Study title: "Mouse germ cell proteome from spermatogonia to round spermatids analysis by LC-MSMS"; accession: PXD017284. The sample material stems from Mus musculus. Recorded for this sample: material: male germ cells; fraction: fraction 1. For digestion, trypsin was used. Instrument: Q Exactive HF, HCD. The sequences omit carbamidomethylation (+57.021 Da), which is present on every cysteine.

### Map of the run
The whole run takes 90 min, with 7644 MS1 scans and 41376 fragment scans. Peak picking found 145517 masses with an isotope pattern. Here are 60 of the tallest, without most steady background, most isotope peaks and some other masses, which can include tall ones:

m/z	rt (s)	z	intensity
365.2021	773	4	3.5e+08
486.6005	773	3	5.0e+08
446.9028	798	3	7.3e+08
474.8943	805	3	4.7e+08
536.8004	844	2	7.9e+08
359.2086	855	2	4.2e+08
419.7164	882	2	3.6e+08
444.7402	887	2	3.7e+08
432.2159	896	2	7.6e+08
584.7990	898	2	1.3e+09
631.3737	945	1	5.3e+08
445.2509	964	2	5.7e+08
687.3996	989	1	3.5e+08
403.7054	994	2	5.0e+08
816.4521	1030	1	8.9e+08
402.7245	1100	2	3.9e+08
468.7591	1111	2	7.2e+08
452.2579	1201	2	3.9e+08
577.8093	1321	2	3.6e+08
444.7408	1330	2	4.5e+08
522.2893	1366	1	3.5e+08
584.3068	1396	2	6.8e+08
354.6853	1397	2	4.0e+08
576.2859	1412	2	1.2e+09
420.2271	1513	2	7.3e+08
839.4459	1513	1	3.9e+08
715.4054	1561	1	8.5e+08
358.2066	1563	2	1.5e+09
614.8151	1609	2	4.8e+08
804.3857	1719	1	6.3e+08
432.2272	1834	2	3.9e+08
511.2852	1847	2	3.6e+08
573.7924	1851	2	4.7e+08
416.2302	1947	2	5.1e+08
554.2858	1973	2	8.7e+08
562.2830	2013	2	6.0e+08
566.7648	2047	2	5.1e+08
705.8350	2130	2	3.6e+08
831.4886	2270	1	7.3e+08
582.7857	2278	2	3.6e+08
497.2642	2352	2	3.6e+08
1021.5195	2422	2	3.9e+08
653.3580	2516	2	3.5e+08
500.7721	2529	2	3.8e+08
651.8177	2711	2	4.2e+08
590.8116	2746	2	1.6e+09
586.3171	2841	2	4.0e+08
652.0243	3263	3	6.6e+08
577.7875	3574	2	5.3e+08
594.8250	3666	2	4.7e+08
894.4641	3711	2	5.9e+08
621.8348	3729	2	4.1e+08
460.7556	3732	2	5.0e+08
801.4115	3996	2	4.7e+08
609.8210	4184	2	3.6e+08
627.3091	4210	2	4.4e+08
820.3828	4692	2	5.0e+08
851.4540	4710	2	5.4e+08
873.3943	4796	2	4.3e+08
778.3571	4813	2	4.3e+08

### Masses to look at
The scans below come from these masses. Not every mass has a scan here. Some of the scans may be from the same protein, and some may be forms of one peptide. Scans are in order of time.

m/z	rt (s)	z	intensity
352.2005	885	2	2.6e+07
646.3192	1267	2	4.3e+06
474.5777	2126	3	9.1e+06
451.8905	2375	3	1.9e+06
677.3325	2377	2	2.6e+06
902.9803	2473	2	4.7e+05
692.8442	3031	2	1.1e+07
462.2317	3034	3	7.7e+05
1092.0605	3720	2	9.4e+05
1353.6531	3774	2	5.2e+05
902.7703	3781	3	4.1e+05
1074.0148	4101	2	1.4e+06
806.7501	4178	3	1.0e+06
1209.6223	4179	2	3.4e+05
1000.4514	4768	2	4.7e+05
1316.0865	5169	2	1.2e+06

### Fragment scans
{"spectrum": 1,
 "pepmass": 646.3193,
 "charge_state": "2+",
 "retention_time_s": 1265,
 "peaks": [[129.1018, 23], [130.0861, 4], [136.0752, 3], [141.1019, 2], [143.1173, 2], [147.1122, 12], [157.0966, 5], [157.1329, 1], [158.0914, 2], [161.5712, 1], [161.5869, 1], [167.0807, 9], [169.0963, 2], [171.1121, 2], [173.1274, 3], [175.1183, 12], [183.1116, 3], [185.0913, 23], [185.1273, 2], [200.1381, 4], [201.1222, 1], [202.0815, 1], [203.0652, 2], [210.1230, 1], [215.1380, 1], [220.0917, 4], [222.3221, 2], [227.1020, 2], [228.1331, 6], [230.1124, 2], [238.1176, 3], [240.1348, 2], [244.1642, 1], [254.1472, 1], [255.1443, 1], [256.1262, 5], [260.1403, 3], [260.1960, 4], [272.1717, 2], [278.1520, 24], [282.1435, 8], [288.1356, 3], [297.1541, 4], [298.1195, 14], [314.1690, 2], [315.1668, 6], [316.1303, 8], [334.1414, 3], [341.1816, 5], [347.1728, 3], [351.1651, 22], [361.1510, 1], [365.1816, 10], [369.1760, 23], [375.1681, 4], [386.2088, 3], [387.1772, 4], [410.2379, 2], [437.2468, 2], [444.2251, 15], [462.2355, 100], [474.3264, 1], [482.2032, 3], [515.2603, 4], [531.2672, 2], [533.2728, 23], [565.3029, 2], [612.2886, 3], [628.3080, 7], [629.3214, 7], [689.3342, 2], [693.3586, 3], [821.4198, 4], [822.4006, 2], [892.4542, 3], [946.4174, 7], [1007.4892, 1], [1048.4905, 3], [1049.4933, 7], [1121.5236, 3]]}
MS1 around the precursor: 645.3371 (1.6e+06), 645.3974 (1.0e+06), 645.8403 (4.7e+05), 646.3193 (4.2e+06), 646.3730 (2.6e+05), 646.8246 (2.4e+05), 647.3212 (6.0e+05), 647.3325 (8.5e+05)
Rank 1: VANN(deam)AQQQYVR [likely]; or VAN(deam)NAQQQYVR [unlikely]
Same sequence; the site is what is uncertain.
From: ATP-dependent RNA helicase DDX54 (Ddx54, Q8K4L0)
Ions assigned, taking the likeliest candidate: y1 = 175.1183, y6 = 821.4198, Y immonium = 136.0752, y7 = 892.4542, y9 = 1121.5236, y5 = 693.3586, a2 = 143.1173, y1-NH3 = 158.0914, y4 = 565.3029, b2 = 171.1121, y3 = 437.2468, y8 = 1007.4892

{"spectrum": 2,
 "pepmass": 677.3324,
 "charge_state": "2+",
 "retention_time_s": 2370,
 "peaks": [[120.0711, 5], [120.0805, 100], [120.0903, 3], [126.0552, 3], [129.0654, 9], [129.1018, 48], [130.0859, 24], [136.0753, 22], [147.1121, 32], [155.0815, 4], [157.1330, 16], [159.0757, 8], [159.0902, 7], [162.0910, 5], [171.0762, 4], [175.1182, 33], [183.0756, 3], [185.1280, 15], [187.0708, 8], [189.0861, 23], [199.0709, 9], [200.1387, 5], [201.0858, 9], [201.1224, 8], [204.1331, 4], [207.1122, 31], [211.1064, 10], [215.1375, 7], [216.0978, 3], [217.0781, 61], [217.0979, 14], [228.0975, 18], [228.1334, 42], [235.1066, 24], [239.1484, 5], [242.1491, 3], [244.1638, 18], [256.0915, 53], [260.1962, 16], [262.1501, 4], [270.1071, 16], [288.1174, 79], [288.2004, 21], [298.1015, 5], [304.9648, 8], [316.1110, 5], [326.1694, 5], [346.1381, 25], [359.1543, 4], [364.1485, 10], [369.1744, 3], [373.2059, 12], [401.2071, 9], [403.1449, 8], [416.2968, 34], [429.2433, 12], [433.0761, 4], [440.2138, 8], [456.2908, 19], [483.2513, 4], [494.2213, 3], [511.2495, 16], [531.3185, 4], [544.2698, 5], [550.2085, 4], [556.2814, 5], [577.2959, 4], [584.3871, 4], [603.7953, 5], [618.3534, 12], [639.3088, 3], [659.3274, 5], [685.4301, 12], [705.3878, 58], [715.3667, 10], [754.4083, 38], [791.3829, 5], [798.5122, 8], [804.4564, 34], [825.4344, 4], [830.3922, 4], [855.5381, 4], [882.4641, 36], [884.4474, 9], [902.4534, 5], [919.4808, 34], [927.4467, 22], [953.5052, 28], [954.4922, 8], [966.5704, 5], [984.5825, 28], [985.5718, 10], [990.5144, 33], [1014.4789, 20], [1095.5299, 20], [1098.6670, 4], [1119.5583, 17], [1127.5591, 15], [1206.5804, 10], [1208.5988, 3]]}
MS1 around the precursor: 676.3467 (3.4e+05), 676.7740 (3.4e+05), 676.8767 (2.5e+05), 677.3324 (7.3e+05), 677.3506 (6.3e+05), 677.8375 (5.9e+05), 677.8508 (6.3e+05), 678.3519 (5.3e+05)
Rank 1: FSEADVSSDLRK [confident]
From: Histone PARylation factor 1 (Hpf1, Q8CFE2)
Ions assigned: F immonium = 120.0805, y6 = 705.3878, y1-H2O = 129.1018, y8 = 919.4808, y3 = 416.2968, y7 = 804.4564, y9 = 990.5144, y1 = 147.1121, a2 = 207.1122, b3-H2O = 346.1381, y1-NH3 = 130.0859, b2 = 235.1066, y10 = 1119.5583, b2-H2O = 217.0979, y5 = 618.3534, y11 = 1206.5804, b3 = 364.1485, int(SEAD) = 403.1449, int(EAD-H2O) = 298.1015, y8-NH3 = 902.4534, y11++ = 603.7953, int(EAD) = 316.1110, y4 = 531.3185, b5 = 550.2085
Likely co-fragmented peptide: SEALAGAPLDNAPK (2+, m/z 677.35): y2 = 244.1638, b3 = 288.1174, y4 = 429.2433, y5 = 544.2698, y7 = 754.4083, y9 = 882.4641, y10 = 953.5052

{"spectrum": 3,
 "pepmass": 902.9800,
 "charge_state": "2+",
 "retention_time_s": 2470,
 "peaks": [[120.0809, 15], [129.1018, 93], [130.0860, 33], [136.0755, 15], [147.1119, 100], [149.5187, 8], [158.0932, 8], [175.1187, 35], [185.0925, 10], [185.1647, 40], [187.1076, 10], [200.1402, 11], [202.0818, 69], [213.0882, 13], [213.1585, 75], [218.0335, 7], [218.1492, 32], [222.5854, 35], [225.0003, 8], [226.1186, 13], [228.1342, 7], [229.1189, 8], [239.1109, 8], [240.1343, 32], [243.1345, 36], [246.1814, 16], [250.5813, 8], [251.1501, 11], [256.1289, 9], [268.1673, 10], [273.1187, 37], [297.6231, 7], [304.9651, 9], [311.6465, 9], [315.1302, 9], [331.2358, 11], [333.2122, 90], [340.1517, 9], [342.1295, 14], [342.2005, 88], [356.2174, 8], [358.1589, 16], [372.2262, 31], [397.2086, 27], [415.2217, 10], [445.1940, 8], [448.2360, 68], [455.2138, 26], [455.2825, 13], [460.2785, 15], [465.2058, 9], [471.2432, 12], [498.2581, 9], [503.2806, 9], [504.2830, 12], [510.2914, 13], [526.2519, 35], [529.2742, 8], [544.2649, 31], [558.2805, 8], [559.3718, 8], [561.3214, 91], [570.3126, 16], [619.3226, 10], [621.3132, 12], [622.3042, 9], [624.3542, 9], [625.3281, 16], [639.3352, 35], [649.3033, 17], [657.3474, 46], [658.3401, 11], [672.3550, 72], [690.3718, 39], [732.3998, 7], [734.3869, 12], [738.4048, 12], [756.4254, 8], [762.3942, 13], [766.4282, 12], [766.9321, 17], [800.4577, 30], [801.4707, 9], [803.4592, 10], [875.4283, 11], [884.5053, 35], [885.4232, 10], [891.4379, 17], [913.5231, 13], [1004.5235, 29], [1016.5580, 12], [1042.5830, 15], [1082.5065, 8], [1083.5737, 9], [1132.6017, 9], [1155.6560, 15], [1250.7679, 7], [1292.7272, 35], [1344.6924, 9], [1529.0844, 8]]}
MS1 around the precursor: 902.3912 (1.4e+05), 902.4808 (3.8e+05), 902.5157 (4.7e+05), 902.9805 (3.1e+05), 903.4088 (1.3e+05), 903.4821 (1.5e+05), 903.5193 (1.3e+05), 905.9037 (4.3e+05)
Rank 1: SNAPAAHLEIKPDELAK selected as M+1 [confident]
From: SPATS2-like protein (Spats2l, Q91WJ7)
Ions assigned: y1 = 147.1119, y1-H2O = 129.1018, y6 = 672.3550, b2 = 202.0818, b3 = 273.1187, y11 = 1292.7272, int(PDELA) = 526.2519, y1-NH3 = 130.0860, y2 = 218.1492, int(APA) = 240.1343, y7 = 800.4577, b10 = 1004.5235, int(PDEL) = 455.2138, b9 = 891.4379, y14++ iso1 = 766.9321, b7 = 649.3033, int(DEL) = 358.1589, y4 = 460.2785, y9 = 1042.5830, y10 = 1155.6560, int(PDE) = 342.1295, b8 = 762.3942, y8 = 913.5231, a7 = 621.3132, y14++ = 766.4282, y2-H2O = 200.1402, y3 = 331.2358, int(PAAHLE) = 619.3226, b13 = 1344.6924, int(DEL-H2O) = 340.1517, b11 = 1132.6017, y5-NH3 = 558.2805, int(LEI) = 356.2174

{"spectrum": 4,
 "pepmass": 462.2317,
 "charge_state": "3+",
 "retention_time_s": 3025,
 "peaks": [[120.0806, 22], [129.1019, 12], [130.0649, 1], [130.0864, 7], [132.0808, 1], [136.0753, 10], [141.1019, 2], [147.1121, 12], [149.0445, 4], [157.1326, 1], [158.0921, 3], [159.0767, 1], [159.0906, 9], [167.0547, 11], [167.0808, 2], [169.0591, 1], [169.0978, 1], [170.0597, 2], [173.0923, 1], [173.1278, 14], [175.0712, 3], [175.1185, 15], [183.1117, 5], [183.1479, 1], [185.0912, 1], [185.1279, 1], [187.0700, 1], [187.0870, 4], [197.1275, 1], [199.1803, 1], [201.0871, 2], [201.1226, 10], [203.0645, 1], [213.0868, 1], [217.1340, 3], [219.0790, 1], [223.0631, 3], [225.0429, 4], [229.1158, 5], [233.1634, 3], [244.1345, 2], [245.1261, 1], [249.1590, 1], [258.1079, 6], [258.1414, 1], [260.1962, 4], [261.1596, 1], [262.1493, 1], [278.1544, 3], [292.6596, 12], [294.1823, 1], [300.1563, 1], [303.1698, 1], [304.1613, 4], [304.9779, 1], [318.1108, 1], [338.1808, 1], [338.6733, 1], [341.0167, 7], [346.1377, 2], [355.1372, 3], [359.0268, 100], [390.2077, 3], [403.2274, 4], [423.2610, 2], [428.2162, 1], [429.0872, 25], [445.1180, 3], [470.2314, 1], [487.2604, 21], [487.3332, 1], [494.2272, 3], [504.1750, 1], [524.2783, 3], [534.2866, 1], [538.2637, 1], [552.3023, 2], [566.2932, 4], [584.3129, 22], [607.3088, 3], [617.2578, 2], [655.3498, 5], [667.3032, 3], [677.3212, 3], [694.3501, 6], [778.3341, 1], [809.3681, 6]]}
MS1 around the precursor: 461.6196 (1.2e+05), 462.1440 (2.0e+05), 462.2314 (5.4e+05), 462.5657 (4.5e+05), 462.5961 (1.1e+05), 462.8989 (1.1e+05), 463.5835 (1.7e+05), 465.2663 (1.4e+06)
Rank 1: LDMGEALAPPSQR [confident]
From: Proline-, glutamic acid- and leucine-rich protein 1 (Pelp1, Q9DBD5)
Ions assigned: y5 = 584.3129, y4 = 487.2604, y1 = 175.1185, y5++ = 292.6596, a2 = 201.1226, int(GEA) = 258.1079, b2 = 229.1158, y6 = 655.3498, y1-NH3 = 158.0921, y3 = 390.2077, b6 = 617.2578, y4++ = 244.1345, int(MGE) = 318.1108, y4-NH3 = 470.2314

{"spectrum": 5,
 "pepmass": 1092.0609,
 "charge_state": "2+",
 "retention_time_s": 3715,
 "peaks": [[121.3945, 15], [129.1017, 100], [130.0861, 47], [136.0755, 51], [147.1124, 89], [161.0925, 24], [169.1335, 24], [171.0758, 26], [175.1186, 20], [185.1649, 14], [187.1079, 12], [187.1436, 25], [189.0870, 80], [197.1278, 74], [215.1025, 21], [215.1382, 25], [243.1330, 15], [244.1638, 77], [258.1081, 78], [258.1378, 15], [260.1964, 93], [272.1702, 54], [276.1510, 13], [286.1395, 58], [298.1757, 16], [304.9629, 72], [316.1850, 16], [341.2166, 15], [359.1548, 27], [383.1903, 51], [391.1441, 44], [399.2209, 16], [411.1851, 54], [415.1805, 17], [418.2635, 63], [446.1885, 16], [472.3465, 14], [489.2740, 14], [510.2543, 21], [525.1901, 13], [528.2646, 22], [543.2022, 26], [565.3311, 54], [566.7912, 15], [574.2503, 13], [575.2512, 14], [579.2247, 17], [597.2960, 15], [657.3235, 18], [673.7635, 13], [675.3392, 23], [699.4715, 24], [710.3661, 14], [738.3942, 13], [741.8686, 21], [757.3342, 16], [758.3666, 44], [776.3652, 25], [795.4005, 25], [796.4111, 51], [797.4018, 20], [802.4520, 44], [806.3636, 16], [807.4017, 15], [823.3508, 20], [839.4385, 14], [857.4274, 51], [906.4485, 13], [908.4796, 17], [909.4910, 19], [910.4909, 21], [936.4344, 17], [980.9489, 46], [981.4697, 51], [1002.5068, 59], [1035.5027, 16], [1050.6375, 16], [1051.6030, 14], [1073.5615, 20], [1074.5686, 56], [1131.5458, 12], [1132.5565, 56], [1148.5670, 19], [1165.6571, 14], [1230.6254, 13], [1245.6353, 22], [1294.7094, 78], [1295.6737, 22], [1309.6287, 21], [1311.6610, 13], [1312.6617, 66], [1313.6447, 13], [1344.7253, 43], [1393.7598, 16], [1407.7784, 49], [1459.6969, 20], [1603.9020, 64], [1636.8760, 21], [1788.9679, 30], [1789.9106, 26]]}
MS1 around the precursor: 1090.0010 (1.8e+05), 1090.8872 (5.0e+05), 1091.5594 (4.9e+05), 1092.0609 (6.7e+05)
Rank 1: STSTSDPVIEDDHVQVLVLK selected as M+1 [confident]
From: F-box only protein 38 (Fbxo38, Q8BMI0)
Ions assigned: y1-H2O = 129.1017, y2 = 260.1964, y1 = 147.1124, b2 = 189.0870, y11 = 1294.7094, b3-H2O = 258.1081, y14 = 1603.9020, y12 = 1407.7784, y1-NH3 = 130.0861, y14++ = 802.4520, int(STSD) = 391.1441, b4-H2O = 359.1548, b2-H2O = 171.0758, y6 = 699.4715, a2 = 161.0925, b6 = 579.2247, b5-H2O = 446.1885, b15++ = 806.3636, b8-H2O = 757.3342, y9 = 1050.6375, int(QVL) = 341.2166, y10 = 1165.6571, y4 = 472.3465

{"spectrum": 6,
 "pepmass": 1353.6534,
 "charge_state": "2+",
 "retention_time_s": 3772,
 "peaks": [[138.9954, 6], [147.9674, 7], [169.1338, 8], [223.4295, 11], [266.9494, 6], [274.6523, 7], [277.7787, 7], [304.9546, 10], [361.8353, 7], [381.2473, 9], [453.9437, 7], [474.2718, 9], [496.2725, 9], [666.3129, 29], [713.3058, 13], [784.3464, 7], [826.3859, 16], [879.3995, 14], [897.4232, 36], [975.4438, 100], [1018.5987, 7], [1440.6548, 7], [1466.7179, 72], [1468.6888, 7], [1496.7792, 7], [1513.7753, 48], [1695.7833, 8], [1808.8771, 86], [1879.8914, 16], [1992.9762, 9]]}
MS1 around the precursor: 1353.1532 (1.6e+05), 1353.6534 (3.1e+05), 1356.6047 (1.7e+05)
Rank 1: AGSGEDPVLAPSGTPPPSIPPDETFGGR selected as M+1 [possible]
From: Proline-, glutamic acid- and leucine-rich protein 1 (Pelp1, Q9DBD5), if the peptide is right
Ions assigned: y9 = 975.4438, y18 = 1808.8771, y14 = 1466.7179, b10 = 897.4232, y6 = 666.3129, b9 = 826.3859, y19 = 1879.8914, b10-H2O = 879.3995, b8 = 713.3058, y20 = 1992.9762, int(PVLA) = 381.2473

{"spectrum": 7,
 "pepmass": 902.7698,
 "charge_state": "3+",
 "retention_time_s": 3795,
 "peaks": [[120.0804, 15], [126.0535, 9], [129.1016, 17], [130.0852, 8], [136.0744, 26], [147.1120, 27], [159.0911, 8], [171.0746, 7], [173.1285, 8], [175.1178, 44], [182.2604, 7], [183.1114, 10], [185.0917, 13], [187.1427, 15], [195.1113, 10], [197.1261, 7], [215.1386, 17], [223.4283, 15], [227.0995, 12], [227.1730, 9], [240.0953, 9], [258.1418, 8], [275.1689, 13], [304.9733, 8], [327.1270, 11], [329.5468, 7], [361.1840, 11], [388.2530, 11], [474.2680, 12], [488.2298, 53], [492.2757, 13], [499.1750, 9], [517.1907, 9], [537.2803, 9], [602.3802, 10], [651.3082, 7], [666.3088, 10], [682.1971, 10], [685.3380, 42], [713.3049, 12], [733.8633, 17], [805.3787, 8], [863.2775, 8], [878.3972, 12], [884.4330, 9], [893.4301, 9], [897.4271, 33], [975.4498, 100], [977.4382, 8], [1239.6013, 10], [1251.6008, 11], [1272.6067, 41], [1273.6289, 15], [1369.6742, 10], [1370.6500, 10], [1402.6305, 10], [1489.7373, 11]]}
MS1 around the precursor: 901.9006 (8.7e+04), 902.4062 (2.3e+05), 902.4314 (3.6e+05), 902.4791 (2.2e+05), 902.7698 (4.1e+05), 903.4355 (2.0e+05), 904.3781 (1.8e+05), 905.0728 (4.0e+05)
Rank 1: AGSGEDPVLAPSGTPPPSIPPDETFGGR selected as M+1 [probable]
From: Proline-, glutamic acid- and leucine-rich protein 1 (Pelp1, Q9DBD5)
Ions assigned: y9 = 975.4498, y9++ = 488.2298, y1 = 175.1178, y13++ = 685.3380, y12 = 1272.6067, b10 = 897.4271, y14++ = 733.8633, F immonium = 120.0804, int(PS) = 185.0917, b8 = 713.3049, y8 = 878.3972, b14 = 1239.6013, int(PP) = 195.1113, y13 = 1369.6742, y6 = 666.3088, b6 = 517.1907, b6-H2O = 499.1750, y5 = 537.2803, int(PV) = 197.1261

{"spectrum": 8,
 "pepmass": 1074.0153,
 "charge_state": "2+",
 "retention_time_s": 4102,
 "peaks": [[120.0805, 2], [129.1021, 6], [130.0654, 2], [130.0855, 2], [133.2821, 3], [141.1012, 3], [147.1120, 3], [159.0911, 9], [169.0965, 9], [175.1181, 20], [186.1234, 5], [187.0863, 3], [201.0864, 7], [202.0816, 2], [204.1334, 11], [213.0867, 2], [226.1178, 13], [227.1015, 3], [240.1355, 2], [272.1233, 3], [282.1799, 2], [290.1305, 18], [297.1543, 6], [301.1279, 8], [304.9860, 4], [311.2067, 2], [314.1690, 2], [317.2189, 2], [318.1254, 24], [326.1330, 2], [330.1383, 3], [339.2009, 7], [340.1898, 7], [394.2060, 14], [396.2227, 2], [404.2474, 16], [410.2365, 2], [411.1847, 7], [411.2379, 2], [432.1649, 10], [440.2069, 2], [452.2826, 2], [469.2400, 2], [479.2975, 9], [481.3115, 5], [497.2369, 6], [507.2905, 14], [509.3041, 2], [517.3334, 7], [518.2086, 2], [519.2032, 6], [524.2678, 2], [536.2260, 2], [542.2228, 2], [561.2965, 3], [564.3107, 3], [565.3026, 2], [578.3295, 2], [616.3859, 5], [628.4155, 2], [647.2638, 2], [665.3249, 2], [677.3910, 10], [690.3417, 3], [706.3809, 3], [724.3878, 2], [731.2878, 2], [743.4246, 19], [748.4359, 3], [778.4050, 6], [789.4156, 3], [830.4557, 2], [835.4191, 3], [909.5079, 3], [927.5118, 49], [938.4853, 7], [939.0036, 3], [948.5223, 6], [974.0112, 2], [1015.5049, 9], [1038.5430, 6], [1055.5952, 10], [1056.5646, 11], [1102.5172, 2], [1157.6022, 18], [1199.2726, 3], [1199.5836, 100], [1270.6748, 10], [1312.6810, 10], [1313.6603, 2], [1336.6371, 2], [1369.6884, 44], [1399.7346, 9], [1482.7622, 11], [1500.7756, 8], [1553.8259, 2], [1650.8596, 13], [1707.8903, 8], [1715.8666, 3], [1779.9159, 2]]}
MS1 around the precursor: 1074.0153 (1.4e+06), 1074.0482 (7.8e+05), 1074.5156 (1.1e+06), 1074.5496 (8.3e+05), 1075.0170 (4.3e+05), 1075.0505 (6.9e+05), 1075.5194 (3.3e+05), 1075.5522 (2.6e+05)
Rank 1: MWNSQTELTEPSPELSLGK [confident]
From: Pseudouridylate synthase PUS7L (Pus7l, Q8CE46)
Ions assigned: y9 = 927.5118, b2 = 318.1254, y7 = 743.4246, y11 = 1157.6022, a2 = 290.1305, y4 = 404.2474, y2 = 204.1334, y10 = 1056.5646, y14-H2O = 1482.7622, b3 = 432.1649, y12 = 1270.6748, W immonium = 159.0911, y13 = 1399.7346, y14 = 1500.7756, int(EPSP) = 411.1847, y5 = 517.3334, y10-H2O = 1038.5430, y1-H2O = 129.1021, b4 = 519.2032, y2-H2O = 186.1234, int(NSQ) = 330.1383, y1 = 147.1120, y16 = 1715.8666, y9-H2O = 909.5079, y3 = 317.2189, b6-NH3 = 731.2878, b5 = 647.2638, int(PSPEL) = 524.2678, y1-NH3 = 130.0855, y8 = 830.4557

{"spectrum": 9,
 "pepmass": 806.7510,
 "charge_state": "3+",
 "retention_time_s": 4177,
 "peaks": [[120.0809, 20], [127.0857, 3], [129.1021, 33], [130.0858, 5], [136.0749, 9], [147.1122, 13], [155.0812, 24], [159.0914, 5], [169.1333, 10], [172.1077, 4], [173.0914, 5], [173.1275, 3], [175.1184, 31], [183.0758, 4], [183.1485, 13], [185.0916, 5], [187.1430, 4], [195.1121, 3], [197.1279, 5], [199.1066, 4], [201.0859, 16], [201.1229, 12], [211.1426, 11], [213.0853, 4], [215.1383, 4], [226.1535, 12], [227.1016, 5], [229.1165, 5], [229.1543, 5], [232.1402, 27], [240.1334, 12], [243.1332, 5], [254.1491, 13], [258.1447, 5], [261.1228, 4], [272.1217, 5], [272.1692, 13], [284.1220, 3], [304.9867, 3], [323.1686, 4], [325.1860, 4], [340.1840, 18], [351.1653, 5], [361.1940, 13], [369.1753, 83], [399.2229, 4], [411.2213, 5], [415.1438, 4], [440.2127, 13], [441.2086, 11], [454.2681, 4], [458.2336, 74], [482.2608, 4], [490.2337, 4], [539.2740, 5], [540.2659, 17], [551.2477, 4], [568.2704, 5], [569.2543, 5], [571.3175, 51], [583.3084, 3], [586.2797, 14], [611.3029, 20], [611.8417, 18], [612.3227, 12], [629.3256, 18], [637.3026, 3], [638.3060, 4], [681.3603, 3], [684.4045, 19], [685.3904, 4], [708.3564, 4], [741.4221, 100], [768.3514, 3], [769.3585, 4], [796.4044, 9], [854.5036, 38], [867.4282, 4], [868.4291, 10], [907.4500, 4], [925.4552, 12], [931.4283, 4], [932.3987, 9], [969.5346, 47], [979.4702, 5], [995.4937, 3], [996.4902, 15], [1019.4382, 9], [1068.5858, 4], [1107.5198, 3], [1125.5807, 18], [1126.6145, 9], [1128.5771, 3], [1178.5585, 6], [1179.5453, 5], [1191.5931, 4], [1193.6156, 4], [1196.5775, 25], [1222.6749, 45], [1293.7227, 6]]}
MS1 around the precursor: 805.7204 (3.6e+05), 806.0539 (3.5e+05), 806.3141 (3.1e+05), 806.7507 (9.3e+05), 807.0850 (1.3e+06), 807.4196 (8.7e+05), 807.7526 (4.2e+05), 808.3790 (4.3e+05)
Rank 1: EKEAQPLEAEAPGVDLGILPEGR [confident]
From: Protein Niban 1 (Niban1, Q3UW53)
Ions assigned: y7 = 741.4221, b3-H2O = 369.1753, y5 = 571.3175, y9 = 969.5346, y12 = 1222.6749, y8 = 854.5036, y1 = 175.1184, y2 = 232.1402, b11 = 1196.5775, int(PG) = 155.0812, int(PLEAEA) = 611.3029, y6 = 684.4045, int(PLE) = 340.1840, y12++ = 611.8417, int(PLEAE) = 540.2659, int(EA) = 201.0859, b9 = 996.4902, b5 = 586.2797, int(PGV) = 254.1491, b4-H2O = 440.2127, int(PL-CO) = 183.1485, b8 = 925.4552, b2-H2O = 240.1334, int(DL-CO) = 201.1229, int(PL) = 211.1426, y4-NH3 = 441.2086, b7 = 796.4044, b11-H2O = 1178.5585, y13 = 1293.7227, int(PE) = 227.1016, b9-NH3 = 979.4702, int(EA-CO) = 173.0914, b5-H2O = 568.2704, int(PLEA) = 411.2213, b11-NH3 = 1179.5453, b3-H2O++ = 185.0916, int(LE) = 243.1332, b5-NH3 = 569.2543, b2 = 258.1447, int(AEA) = 272.1217, int(DL) = 229.1165, int(DLGI) = 399.2229, y10 = 1068.5858, int(PGVDL) = 482.2608, int(LE-CO) = 215.1383, b12-H2O++ = 638.3060, b8-H2O = 907.4500, int(EA-H2O) = 183.0758, int(PE-CO) = 199.1066, b9-NH3++ = 490.2337, int(APGV) = 325.1860, int(PEG) = 284.1220, int(PG-CO) = 127.0857, b10-H2O = 1107.5198

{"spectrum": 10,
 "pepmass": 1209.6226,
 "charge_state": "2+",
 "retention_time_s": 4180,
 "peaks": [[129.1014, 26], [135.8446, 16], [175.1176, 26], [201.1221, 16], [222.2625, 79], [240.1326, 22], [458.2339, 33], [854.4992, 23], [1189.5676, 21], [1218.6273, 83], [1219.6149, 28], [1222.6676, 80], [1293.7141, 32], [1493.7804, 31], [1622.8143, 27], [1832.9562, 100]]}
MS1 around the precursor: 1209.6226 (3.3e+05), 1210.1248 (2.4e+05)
The same neutral mass as scan 9, at another charge and at about the same time. Shared peaks include scan 9's y1, y8, y12 and y13.
Rank 1: EKEAQPLEAEAPGVDLGILPEGR [probable]
From: Protein Niban 1 (Niban1, Q3UW53)
Ions assigned: y18 = 1832.9562, y12 = 1222.6676, y4 = 458.2339, y13 = 1293.7141, y15 = 1493.7804, y16 = 1622.8143, y1 = 175.1176, y8 = 854.4992, b2-H2O = 240.1326

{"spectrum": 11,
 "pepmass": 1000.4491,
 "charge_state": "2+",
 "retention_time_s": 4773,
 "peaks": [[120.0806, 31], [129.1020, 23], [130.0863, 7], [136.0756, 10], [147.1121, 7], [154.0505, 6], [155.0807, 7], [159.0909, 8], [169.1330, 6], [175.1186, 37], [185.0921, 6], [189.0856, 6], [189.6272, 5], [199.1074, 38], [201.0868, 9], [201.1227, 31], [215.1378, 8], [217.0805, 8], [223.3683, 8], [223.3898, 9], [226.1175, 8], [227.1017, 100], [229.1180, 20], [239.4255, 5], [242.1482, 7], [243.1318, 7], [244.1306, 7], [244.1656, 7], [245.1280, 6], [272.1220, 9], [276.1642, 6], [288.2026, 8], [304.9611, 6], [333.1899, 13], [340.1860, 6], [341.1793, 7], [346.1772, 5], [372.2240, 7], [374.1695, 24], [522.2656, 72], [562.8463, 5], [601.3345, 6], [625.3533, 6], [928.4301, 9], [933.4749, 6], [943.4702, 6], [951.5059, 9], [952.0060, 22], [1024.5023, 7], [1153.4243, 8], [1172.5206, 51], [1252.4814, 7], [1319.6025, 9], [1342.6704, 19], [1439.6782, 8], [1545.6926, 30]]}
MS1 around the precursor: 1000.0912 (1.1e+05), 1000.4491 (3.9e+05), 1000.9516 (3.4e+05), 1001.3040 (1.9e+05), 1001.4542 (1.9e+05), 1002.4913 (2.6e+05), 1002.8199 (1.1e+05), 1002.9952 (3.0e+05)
Rank 1: DLPEPEFPFQYDPSYR [probable]
From: G-protein coupled receptor-associated sorting protein 2 (Gprasp2, Q8BUY8)
Ions assigned: y4 = 522.2656, y1 = 175.1186, a2 = 201.1227, F immonium = 120.0806, y12 = 1545.6926, int(PEF) = 374.1695, b2 = 229.1180, Y immonium = 136.0756, y10 = 1319.6025, int(LPE) = 340.1860

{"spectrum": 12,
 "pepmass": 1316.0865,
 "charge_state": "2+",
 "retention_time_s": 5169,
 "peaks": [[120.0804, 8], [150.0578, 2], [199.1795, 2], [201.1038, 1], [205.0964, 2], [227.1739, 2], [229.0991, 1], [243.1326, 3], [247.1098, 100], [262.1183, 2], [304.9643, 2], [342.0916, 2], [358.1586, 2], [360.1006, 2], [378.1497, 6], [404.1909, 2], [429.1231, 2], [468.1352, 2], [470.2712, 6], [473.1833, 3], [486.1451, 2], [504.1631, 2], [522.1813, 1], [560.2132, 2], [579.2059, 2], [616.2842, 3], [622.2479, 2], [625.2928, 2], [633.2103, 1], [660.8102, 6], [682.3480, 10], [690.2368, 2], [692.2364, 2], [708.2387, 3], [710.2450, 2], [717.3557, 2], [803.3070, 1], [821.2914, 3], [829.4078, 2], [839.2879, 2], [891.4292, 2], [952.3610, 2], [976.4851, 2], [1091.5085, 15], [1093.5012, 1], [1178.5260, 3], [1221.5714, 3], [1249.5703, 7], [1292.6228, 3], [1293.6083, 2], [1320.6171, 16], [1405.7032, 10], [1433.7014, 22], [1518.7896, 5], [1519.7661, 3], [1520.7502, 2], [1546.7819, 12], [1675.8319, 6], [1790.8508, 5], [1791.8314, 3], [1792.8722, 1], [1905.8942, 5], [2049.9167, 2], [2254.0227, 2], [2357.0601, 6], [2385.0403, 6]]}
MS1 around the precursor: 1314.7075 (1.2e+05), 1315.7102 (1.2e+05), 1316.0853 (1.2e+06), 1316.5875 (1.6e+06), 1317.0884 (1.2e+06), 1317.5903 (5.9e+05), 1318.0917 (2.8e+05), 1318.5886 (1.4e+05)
Rank 1: AELRPDFFDSAAIIEDDSGFGMPM [confident]
From: Cohesin subunit SA-1 (Stag1, Q9D3E6)
Ions assigned: y2 = 247.1098, b13 = 1433.7014, b12 = 1320.6171, b9 = 1091.5085, b14 = 1546.7819, a13 = 1405.7032, b6 = 682.3480, F immonium = 120.0804, b11 = 1249.5703, a22 = 2357.0601, b22 = 2385.0403, b4 = 470.2712, b15 = 1675.8319, b12++ = 660.8102, y3 = 378.1497, a14 = 1518.7896, b16 = 1790.8508, b17 = 1905.8942, a12 = 1292.6228, int(EL) = 243.1326, int(IEDD) = 473.1833, int(PDFFD) = 622.2479, b19 = 2049.9167, int(GF) = 205.0964, b21 = 2254.0227, b13++ = 717.3557, int(IED) = 358.1586, b8 = 976.4851, int(II-CO) = 199.1795, y1 = 150.0578, int(GFG) = 262.1183, int(EDD) = 360.1006, b7 = 829.4078, int(EDD-H2O) = 342.0916, int(II) = 227.1739, y2-H2O = 229.0991

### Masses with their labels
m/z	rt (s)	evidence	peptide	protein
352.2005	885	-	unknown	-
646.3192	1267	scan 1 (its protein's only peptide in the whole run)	VANN(deam)AQQQYVR (site uncertain)	Ddx54 (rests on one peptide)
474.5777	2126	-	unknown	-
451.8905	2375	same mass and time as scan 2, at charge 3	FSEADVSSDLRK	Hpf1
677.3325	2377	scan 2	FSEADVSSDLRK	Hpf1
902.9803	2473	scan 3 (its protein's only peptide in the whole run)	SNAPAAHLEIKPDELAK selected as M+1	Spats2l (rests on one peptide)
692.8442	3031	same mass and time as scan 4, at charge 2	LDMGEALAPPSQR	Pelp1
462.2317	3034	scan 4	LDMGEALAPPSQR	Pelp1
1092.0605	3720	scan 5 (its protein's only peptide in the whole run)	STSTSDPVIEDDHVQVLVLK selected as M+1	Fbxo38 (rests on one peptide)
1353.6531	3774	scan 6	AGSGEDPVLAPSGTPPPSIPPDETFGGR selected as M+1 (uncertain)	Pelp1, if the peptide is right
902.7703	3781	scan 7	AGSGEDPVLAPSGTPPPSIPPDETFGGR selected as M+1	Pelp1
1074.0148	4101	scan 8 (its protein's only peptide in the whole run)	MWNSQTELTEPSPELSLGK	Pus7l (rests on one peptide)
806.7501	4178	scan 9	EKEAQPLEAEAPGVDLGILPEGR	Niban1
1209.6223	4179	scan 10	EKEAQPLEAEAPGVDLGILPEGR	Niban1
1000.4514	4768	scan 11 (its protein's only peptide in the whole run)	DLPEPEFPFQYDPSYR	Gprasp2 (rests on one peptide)
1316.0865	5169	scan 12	AELRPDFFDSAAIIEDDSGFGMPM	Stag1

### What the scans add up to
- Scans 4 and 7: 2 peptides of Proline-, glutamic acid- and leucine-rich protein 1 (Pelp1, Q9DBD5). These scans cover residues 500-512 and 738-765 of its 1123 residues. Scan 6 may belong here too.